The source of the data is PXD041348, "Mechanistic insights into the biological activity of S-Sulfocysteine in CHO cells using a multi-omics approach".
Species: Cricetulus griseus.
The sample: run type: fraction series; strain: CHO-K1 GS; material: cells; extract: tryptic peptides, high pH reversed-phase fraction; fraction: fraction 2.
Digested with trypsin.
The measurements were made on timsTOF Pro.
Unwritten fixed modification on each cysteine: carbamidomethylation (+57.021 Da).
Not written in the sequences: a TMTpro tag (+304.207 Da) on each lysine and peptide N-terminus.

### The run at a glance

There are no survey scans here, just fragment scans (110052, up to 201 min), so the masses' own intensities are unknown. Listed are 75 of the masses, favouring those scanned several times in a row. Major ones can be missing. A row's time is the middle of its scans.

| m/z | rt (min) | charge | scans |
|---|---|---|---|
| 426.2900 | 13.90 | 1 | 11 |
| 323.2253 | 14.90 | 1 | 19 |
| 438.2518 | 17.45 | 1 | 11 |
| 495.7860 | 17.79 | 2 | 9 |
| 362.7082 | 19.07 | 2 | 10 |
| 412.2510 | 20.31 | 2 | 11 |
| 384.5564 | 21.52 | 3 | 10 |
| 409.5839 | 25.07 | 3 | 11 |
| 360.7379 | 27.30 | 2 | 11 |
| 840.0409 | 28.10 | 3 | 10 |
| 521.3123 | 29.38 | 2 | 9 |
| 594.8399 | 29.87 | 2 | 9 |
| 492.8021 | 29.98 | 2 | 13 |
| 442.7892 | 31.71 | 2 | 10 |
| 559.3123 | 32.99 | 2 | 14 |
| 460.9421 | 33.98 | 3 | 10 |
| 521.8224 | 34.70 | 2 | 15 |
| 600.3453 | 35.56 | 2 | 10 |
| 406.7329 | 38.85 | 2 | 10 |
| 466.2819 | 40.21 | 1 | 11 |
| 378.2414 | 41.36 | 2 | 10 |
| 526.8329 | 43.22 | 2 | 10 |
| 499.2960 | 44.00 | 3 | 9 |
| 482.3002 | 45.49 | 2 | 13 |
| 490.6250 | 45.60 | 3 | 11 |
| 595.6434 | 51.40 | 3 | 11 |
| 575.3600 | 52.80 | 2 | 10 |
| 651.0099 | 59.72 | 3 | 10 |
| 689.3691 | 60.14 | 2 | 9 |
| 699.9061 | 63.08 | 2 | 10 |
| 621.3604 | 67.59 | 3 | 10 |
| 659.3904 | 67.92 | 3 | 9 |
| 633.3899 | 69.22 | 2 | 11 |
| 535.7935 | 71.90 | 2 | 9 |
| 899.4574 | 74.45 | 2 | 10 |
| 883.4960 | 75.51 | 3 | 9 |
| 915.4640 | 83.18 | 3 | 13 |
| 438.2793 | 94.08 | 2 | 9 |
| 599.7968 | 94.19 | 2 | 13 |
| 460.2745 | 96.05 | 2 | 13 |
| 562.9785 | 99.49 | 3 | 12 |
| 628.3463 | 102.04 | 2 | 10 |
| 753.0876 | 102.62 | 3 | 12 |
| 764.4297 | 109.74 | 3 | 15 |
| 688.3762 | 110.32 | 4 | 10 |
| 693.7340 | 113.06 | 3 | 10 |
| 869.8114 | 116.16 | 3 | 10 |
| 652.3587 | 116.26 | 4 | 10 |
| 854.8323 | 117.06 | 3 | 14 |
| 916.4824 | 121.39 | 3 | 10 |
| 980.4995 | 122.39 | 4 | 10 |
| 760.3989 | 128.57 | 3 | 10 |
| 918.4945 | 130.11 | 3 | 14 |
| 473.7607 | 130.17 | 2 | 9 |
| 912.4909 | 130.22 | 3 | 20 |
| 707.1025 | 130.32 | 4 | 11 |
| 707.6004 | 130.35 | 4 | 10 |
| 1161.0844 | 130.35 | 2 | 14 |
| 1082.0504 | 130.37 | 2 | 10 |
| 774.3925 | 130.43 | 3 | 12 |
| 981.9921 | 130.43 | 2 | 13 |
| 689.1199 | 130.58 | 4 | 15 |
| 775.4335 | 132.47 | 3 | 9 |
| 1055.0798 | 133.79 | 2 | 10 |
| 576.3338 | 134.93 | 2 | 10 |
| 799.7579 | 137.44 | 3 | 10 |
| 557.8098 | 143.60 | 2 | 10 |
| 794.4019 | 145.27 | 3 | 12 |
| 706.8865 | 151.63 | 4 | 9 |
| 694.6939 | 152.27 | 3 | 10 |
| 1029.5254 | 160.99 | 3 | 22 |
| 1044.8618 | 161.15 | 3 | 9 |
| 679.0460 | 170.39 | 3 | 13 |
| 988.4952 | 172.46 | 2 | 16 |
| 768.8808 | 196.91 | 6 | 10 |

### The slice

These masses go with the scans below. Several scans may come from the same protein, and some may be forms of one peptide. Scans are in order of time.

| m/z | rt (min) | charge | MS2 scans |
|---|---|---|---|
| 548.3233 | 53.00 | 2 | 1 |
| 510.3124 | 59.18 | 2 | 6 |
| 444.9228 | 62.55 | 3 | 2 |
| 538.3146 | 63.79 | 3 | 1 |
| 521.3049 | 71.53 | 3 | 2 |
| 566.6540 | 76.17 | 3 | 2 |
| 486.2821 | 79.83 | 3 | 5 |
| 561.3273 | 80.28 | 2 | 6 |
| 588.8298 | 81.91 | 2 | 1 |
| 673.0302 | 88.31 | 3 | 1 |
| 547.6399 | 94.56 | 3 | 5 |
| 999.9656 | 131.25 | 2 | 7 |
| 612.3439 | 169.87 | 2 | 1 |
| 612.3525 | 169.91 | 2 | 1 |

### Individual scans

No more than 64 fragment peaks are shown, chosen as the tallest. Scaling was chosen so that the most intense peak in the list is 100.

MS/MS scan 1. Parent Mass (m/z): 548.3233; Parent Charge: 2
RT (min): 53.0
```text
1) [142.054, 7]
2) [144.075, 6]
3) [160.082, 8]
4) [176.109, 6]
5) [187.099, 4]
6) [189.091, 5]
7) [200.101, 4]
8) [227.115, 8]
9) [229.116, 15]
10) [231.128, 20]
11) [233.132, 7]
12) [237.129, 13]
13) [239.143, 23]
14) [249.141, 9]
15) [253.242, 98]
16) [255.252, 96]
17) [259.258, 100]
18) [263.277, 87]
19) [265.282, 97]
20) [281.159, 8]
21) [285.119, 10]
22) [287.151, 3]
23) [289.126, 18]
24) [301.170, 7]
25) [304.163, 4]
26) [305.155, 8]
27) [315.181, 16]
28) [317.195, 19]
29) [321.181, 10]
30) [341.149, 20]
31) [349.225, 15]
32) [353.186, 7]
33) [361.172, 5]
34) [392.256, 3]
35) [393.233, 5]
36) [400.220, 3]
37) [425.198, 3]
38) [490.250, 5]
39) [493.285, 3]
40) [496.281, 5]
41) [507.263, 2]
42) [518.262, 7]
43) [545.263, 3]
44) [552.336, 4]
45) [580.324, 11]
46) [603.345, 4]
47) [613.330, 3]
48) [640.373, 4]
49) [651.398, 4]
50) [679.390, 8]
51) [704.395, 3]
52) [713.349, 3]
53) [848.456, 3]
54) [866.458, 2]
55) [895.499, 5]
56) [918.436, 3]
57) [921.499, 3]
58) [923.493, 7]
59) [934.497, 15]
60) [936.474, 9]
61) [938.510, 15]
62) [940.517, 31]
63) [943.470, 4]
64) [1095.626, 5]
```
Top candidate: STSVLER
Probability correct: 90%
Matched peaks: {"304.163": "y2", "400.220": "y3-NH3", "493.285": "b2", "552.336": "a3", "580.324": "b3", "603.345": "y5", "651.398": "a4", "679.390": "b4", "704.395": "y6", "1095.626": "parent"}

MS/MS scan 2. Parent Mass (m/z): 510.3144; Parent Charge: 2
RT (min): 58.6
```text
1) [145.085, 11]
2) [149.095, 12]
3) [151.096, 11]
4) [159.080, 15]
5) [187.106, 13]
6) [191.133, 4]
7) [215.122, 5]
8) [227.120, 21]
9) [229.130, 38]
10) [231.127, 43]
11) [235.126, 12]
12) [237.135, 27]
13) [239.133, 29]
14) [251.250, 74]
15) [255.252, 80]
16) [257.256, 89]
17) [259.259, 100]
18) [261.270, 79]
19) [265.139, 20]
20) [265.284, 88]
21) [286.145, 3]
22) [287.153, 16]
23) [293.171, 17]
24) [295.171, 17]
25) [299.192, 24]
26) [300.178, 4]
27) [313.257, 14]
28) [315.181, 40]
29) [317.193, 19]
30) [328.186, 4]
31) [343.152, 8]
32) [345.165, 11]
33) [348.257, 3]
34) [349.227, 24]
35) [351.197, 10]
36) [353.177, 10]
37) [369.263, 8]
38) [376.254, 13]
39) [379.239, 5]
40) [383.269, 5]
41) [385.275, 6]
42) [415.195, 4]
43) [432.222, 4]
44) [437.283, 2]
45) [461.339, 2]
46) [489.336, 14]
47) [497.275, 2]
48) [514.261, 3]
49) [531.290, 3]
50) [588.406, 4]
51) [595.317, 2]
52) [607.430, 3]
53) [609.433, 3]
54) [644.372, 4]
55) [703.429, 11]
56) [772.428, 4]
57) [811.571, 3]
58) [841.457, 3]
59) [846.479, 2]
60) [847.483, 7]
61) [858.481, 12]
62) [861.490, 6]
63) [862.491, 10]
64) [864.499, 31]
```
Top candidate: AIVDAAR
Probability correct: 90%
Matched peaks: {"229.130": "y2-NH3", "317.193": "y3", "348.257": "a1", "376.254": "b1", "415.195": "y4-NH3", "432.222": "y4", "461.339": "a2", "489.336": "b2", "514.261": "y5-NH3", "531.290": "y5", "588.406": "b3", "644.372": "y6", "703.429": "b4"}

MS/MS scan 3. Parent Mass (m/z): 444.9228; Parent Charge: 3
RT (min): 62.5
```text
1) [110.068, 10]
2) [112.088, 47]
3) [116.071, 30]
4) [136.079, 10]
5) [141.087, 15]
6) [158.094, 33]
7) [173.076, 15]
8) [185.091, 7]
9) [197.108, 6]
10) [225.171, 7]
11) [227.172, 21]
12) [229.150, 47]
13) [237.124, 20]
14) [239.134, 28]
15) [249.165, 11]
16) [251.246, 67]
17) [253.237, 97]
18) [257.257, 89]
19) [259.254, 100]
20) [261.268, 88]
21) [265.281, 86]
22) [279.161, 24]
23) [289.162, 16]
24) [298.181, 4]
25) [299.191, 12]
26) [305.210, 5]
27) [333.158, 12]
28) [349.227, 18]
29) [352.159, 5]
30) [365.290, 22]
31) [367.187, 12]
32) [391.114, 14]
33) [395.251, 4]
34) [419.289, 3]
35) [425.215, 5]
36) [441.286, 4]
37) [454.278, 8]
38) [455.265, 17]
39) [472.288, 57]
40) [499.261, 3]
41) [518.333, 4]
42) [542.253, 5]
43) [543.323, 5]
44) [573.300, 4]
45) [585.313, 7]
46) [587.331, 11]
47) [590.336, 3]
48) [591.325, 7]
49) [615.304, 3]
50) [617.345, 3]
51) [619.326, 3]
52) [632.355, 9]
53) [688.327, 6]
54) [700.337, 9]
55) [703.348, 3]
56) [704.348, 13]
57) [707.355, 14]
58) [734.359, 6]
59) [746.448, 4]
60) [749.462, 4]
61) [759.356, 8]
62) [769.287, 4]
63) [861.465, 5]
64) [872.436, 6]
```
Top candidate: RLGDDPLSR
Probability correct: 45%
Matched peaks: {"158.094": "y1-NH3", "305.210": "cleaved tag", "454.278": "y4-H2O", "455.265": "y4-NH3", "472.288": "y4", "746.448": "b4", "759.356": "y7", "861.465": "b5", "872.436": "y8"}

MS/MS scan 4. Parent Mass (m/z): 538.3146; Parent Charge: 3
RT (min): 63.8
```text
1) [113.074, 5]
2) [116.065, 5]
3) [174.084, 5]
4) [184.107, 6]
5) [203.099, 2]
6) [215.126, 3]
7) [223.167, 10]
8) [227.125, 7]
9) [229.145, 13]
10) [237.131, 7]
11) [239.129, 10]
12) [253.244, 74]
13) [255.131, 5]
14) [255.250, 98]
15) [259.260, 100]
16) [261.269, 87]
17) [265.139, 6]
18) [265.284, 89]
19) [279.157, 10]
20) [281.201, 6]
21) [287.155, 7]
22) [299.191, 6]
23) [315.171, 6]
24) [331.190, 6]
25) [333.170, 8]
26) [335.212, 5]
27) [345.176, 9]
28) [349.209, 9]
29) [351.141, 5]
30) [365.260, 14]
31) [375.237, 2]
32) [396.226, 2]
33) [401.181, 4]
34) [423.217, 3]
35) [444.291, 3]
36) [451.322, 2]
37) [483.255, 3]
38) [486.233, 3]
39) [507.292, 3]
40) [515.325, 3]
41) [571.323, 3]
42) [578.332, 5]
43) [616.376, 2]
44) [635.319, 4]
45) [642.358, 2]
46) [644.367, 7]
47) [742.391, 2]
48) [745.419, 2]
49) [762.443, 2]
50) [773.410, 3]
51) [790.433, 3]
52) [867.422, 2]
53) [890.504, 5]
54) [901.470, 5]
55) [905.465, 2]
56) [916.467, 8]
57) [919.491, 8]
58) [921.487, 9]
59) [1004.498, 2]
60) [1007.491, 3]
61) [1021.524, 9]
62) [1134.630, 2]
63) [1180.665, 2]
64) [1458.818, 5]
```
Top candidate: RAEEQMLK
Probability correct: 90%
Matched peaks: {"451.322": "y1", "515.325": "b2-NH3", "644.367": "b3-NH3", "762.443": "a4", "773.410": "b4-NH3", "790.433": "b4", "901.470": "b5-NH3", "1134.630": "y7-H2O"}

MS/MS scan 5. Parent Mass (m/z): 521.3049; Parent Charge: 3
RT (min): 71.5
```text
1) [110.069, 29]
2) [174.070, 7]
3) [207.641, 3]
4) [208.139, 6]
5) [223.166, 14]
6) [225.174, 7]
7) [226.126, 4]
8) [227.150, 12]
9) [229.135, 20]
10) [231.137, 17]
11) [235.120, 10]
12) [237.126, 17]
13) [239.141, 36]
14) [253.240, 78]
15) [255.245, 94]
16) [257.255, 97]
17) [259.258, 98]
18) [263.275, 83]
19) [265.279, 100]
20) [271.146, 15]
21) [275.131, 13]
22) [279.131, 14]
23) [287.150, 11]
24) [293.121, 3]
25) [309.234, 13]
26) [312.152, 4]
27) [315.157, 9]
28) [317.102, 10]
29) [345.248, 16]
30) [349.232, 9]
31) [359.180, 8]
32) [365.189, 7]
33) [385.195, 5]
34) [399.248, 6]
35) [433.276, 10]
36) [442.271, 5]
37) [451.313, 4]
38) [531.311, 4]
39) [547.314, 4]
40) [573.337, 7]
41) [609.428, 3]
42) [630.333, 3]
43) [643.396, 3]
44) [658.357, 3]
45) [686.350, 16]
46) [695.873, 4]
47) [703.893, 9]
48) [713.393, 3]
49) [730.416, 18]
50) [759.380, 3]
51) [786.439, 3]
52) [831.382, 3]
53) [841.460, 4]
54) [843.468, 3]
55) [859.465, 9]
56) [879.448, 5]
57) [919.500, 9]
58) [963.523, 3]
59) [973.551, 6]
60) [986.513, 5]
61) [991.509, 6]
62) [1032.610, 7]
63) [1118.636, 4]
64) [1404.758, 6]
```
Top candidate: ERLESLNIQR
Probability correct: 40%
Matched peaks: {"573.337": "b2-NH3", "643.396": "y5", "713.393": "y6-NH3", "730.416": "y6", "841.460": "y7-H2O", "859.465": "y7", "919.500": "b5", "1032.610": "b6"}

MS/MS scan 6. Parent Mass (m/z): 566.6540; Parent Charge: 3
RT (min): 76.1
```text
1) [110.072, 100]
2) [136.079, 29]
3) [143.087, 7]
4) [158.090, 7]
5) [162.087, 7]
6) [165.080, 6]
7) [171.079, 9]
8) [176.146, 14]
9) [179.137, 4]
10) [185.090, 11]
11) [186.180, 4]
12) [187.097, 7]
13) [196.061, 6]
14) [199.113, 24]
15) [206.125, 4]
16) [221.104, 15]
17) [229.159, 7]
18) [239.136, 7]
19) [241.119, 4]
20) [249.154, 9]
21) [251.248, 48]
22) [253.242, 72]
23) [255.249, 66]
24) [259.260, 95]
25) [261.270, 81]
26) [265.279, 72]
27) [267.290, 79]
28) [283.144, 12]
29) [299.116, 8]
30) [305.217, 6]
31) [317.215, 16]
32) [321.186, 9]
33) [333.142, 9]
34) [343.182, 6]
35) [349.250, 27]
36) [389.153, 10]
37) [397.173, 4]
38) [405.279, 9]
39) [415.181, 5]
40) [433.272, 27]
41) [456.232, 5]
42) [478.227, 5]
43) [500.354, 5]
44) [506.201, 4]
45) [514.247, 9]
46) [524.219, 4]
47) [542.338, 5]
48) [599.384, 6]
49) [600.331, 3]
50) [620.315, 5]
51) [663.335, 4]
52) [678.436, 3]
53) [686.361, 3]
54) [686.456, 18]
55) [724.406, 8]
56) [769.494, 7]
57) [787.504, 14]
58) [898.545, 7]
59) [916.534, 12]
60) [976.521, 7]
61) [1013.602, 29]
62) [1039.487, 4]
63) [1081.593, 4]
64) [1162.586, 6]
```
Top candidate: QHDPETSVLIVR
Probability correct: 99%
Matched peaks: {"110.072": "immonium H", "158.090": "y1-NH3", "343.182": "b3(2+)", "405.279": "a1", "415.181": "internal PETS", "433.272": "b1", "456.232": "b5(2+)", "500.354": "y4", "514.247": "internal PETSV", "542.338": "a2", "686.456": "y6", "769.494": "y7-H2O", "787.504": "y7", "898.545": "y8-H2O", "916.534": "y8", "1013.602": "y9"}

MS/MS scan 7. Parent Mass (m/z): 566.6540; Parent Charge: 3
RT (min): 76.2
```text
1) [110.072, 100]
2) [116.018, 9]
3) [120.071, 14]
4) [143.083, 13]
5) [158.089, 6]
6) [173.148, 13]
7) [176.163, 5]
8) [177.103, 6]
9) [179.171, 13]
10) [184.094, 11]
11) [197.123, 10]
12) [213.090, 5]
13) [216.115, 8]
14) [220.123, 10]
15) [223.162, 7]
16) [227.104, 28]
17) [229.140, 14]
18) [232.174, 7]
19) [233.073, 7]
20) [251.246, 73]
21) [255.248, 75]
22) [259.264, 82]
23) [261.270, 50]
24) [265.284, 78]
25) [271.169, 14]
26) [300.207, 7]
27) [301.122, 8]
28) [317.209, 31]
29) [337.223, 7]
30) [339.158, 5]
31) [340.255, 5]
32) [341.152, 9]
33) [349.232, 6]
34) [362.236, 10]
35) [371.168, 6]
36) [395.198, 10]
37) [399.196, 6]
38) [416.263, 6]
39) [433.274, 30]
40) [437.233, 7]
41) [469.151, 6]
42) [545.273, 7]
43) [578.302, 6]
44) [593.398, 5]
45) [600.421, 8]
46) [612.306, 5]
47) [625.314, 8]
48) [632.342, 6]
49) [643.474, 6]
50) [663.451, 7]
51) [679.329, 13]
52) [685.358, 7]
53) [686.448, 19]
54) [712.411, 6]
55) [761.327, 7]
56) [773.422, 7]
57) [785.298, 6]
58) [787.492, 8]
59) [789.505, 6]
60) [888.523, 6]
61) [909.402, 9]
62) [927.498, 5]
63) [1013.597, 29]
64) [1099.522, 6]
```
The same precursor as scan 6 and at about the same time. Recurring here: scan 6's b1, y6, y7 and y9.
Top candidate: QHDPETSVLIVR
Probability correct: 55%
Matched peaks: {"110.072": "immonium H", "158.089": "y1-NH3", "433.274": "b1", "685.358": "b3", "686.448": "y6", "787.492": "y7", "1013.597": "y9", "1099.522": "b7"}

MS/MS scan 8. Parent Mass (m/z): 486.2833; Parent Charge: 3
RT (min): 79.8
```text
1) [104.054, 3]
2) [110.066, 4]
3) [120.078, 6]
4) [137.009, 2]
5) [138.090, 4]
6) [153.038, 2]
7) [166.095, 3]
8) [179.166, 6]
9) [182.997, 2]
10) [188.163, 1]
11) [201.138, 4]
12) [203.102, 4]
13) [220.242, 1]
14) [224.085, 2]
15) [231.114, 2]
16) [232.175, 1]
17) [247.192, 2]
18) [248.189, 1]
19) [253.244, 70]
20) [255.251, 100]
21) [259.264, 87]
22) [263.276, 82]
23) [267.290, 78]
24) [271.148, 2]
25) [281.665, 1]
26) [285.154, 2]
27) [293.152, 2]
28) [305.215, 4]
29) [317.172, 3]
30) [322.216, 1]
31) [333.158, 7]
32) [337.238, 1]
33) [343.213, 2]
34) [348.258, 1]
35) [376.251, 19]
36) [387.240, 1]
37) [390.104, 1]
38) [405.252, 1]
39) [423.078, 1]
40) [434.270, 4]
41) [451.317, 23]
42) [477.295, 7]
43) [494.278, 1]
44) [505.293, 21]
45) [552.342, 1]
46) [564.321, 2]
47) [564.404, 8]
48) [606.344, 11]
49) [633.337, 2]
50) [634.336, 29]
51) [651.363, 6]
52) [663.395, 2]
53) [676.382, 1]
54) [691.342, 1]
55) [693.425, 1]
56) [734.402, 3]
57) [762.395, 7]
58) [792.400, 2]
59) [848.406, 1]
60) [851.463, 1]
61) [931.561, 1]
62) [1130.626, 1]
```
Top candidate: AEEQMLK
Probability correct: 99%
Matched peaks: {"104.054": "immonium M", "305.215": "cleaved tag", "348.258": "a1", "376.251": "b1", "451.317": "y1", "477.295": "a2", "505.293": "b2", "564.404": "y2", "606.344": "a3", "634.336": "b3", "734.402": "a4", "762.395": "b4"}

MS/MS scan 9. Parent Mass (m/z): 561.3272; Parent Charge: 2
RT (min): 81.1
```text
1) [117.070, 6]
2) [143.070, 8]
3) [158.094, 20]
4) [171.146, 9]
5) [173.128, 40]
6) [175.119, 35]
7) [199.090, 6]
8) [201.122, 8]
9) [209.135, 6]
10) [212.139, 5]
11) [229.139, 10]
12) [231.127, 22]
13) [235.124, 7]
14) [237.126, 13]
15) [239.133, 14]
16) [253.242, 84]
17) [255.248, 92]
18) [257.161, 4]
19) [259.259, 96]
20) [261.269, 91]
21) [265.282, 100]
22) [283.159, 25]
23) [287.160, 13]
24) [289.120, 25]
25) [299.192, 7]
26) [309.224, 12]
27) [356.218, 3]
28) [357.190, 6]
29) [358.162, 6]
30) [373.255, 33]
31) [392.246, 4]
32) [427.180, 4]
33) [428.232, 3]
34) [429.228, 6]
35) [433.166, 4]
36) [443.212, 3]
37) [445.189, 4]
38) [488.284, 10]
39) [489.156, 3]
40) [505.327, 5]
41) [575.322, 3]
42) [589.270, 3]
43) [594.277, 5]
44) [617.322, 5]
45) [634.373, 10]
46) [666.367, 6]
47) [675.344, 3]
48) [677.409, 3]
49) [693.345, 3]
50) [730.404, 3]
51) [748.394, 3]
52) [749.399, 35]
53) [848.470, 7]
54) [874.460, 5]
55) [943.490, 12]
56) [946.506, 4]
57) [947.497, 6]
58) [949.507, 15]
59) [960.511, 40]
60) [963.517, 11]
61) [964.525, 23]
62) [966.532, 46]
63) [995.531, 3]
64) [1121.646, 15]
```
Top candidate: SLEDVVR
Probability correct: 99%
Matched peaks: {"158.094": "y1-NH3", "175.119": "y1", "257.161": "y2-NH3", "357.190": "y6-NH3(2+)", "373.255": "y3", "392.246": "b1", "488.284": "y4", "505.327": "b2", "617.322": "y5", "634.373": "b3", "730.404": "y6", "749.399": "b4", "848.470": "b5", "1121.646": "parent"}

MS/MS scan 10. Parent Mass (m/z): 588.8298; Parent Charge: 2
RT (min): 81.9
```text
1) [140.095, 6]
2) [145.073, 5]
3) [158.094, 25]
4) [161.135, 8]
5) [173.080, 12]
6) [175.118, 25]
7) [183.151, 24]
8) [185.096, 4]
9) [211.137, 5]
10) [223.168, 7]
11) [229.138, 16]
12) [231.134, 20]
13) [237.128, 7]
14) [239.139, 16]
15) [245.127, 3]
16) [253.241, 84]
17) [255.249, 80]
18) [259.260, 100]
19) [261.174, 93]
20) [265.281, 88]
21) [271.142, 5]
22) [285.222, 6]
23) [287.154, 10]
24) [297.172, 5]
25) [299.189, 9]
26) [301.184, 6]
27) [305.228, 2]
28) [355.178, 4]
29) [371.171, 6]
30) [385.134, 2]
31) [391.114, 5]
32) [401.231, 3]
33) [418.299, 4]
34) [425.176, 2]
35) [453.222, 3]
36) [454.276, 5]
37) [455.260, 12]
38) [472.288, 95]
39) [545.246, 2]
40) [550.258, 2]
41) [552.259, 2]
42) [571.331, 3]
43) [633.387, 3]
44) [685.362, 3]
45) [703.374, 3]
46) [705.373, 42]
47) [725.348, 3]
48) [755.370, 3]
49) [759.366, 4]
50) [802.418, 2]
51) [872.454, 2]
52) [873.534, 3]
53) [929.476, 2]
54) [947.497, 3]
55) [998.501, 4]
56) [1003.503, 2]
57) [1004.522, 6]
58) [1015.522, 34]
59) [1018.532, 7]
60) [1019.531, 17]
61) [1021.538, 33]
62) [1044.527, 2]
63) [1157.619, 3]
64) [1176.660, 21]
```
Top candidate: LGDDPLSR
Probability correct: 90%
Matched peaks: {"158.094": "y1-NH3", "175.118": "y1", "245.127": "y2-NH3", "385.134": "internal GDDP", "418.299": "b1", "454.276": "y4-H2O", "455.260": "y4-NH3", "472.288": "y4", "705.373": "b4", "759.366": "y7", "802.418": "b5", "1176.660": "parent"}

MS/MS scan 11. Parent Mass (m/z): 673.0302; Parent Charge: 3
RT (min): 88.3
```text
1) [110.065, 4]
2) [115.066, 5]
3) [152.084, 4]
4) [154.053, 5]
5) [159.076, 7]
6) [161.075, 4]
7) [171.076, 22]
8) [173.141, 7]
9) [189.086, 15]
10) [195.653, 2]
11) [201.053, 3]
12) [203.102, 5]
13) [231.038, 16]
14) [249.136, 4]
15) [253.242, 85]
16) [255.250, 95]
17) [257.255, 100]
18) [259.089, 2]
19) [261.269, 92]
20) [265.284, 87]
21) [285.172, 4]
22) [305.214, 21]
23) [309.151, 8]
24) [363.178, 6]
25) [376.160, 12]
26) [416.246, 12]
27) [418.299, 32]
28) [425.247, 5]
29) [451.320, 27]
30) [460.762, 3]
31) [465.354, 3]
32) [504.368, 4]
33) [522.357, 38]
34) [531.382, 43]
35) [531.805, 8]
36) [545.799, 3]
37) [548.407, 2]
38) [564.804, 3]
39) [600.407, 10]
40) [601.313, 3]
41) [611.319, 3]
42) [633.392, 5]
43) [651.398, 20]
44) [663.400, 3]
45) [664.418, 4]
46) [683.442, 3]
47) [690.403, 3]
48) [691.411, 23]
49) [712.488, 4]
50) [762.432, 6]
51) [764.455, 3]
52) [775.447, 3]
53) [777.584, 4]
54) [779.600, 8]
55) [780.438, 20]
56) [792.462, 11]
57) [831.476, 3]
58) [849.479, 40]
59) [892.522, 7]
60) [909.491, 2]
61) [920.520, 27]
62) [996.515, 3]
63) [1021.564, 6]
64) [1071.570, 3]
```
Top candidate: IICTGATSEEEAK
Probability correct: 99%
Matched peaks: {"305.214": "cleaved tag", "418.299": "b1", "451.320": "y1", "522.357": "y2", "531.382": "b2", "633.392": "y3-H2O", "651.398": "y3", "691.411": "b3", "762.432": "y4-H2O", "780.438": "y4", "792.462": "b4", "831.476": "b5-H2O", "849.479": "b5", "892.522": "a6", "909.491": "y5", "920.520": "b6", "996.515": "y6", "1021.564": "b7"}

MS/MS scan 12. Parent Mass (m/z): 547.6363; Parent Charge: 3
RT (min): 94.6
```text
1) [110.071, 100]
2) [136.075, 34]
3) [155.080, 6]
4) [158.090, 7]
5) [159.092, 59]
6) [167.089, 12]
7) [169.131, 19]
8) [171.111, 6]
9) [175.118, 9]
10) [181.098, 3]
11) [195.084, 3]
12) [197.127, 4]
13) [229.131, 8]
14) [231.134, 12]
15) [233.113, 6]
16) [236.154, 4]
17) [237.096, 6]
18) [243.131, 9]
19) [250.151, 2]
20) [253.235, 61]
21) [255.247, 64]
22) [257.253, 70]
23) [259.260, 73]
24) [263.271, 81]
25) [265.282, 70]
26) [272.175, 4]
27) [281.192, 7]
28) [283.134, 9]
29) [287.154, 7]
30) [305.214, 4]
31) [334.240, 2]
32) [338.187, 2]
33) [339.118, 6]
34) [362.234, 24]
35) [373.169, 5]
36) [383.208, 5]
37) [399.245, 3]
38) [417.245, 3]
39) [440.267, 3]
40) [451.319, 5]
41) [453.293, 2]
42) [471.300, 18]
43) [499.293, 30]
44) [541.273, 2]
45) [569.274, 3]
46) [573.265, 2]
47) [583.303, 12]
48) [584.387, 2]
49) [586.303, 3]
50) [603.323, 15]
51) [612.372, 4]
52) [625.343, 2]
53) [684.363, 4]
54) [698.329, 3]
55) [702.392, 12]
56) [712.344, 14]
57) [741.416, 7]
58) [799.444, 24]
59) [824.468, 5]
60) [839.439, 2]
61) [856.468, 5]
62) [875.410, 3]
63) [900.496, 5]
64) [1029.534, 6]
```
Top candidate: GHLETPVWIER
Probability correct: 90%
Matched peaks: {"110.071": "immonium H", "158.090": "y1-NH3", "159.092": "immonium W", "175.118": "y1", "250.151": "b2(2+)", "305.214": "cleaved tag", "334.240": "a1", "362.234": "b1", "383.208": "internal PVW", "417.245": "y3", "471.300": "a2", "499.293": "b2", "584.387": "a3", "586.303": "y4-NH3", "603.323": "y4", "612.372": "b3", "702.392": "y5", "741.416": "b4", "799.444": "y6", "900.496": "y7", "1029.534": "y8"}

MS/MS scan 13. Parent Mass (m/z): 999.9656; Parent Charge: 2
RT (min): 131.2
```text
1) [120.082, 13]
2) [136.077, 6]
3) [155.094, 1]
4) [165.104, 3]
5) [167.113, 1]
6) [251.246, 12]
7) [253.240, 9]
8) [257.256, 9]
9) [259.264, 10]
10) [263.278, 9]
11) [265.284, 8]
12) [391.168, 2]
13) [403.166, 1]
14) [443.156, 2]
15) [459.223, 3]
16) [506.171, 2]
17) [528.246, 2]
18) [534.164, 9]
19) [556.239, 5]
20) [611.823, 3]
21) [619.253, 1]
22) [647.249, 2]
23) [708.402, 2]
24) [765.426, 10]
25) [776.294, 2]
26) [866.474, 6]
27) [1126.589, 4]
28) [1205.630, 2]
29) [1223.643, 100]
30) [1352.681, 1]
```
Top candidate: not identified

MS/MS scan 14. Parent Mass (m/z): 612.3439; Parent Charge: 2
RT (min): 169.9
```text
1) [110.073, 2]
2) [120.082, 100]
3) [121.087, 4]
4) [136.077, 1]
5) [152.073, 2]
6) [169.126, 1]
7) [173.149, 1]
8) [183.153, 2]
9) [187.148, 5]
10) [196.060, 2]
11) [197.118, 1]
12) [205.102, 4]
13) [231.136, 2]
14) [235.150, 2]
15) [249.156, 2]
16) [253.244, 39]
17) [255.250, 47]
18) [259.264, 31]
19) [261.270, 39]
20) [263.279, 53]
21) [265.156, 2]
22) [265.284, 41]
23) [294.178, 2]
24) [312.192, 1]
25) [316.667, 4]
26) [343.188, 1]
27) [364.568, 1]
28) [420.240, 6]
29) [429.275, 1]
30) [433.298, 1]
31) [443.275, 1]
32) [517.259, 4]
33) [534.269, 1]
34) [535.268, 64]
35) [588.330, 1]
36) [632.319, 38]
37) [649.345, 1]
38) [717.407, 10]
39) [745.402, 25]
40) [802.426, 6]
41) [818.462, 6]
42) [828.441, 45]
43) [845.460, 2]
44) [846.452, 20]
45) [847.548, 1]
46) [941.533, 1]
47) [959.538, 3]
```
Top candidate: DDPLTLFV
Probability correct: 98%
Matched peaks: {"120.082": "immonium F", "121.087": "immonium F iso1", "265.156": "y2", "312.192": "internal PLT", "420.240": "b1", "517.259": "b2-H2O", "535.268": "b2", "632.319": "b3", "717.407": "a4", "745.402": "b4", "818.462": "a5", "828.441": "b5-H2O", "846.452": "b5", "941.533": "b6-H2O", "959.538": "b6"}

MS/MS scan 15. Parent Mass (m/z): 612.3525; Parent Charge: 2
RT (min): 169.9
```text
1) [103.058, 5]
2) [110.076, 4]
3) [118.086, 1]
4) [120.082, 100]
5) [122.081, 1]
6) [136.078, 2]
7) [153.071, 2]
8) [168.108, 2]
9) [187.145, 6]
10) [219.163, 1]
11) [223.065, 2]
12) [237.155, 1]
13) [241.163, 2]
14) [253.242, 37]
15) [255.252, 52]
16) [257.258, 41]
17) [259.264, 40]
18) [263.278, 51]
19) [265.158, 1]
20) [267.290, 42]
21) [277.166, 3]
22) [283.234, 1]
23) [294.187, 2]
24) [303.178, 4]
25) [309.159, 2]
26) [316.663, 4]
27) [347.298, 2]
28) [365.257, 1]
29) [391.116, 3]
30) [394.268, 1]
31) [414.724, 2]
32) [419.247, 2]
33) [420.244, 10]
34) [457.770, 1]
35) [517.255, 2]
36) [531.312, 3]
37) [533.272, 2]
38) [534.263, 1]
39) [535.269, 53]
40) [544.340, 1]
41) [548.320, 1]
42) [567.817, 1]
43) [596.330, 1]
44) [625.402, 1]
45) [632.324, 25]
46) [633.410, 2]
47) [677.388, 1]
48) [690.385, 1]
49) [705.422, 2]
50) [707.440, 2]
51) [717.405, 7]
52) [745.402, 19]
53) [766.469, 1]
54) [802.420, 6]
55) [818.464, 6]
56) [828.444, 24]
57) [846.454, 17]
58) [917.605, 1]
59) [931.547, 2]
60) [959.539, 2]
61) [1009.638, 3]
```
The same precursor as scan 14 and at about the same time. Shared peaks include scan 14's b1, b2, b3, b4, b5, b6 and y2.
Top candidate: DDPLTLFV
Probability correct: 90%
Matched peaks: {"118.086": "y1", "120.082": "immonium F", "265.158": "y2", "420.244": "b1", "517.255": "b2-H2O", "535.269": "b2", "632.324": "b3", "745.402": "b4", "818.464": "a5", "828.444": "b5-H2O", "846.454": "b5", "931.547": "a6", "959.539": "b6"}

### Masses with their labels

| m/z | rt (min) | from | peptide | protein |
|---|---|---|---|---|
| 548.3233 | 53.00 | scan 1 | STSVLER | Ttc27 |
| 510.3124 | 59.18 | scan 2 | AIVDAAR | Eif3a |
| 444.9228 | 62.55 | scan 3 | RLGDDPLSR (only a guess) | Eif3a, if the peptide is right |
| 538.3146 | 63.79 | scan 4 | RAEEQMLK | Eif3a |
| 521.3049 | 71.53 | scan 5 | ERLESLNIQR (only a guess) | Eif3a, if the peptide is right |
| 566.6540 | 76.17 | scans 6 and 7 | QHDPETSVLIVR | Ganab |
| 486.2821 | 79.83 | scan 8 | AEEQMLK | Eif3a |
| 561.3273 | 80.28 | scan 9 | SLEDVVR | Eif3a |
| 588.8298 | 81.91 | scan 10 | LGDDPLSR | Eif3a |
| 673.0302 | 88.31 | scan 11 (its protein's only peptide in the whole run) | IICTGATSEEEAK | Tbpl1 (rests on one peptide) |
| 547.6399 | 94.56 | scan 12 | GHLETPVWIER | Ganab |
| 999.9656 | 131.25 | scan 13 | unknown | - |
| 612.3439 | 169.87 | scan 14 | DDPLTLFV | Ganab |
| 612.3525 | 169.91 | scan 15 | DDPLTLFV | Ganab |

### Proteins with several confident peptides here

- Scans 2, 4, 8, 9 and 10: 5 peptides of Eukaryotic translation initiation factor 3 subunit A (Eif3a, A0A8C2LEX6). These scans cover residues 85-91, 470-476, 817-824 and 878-885 of its 1361 residues. Scans 3 and 5 may belong here too.
- Scans 6, 12, 14 and 15: 3 peptides of Neutral alpha-glucosidase AB (Ganab, A0A8C2MU62). These scans cover residues 847-854, 903-913 and 940-951 of its 966 residues. Scan 7 may belong here too.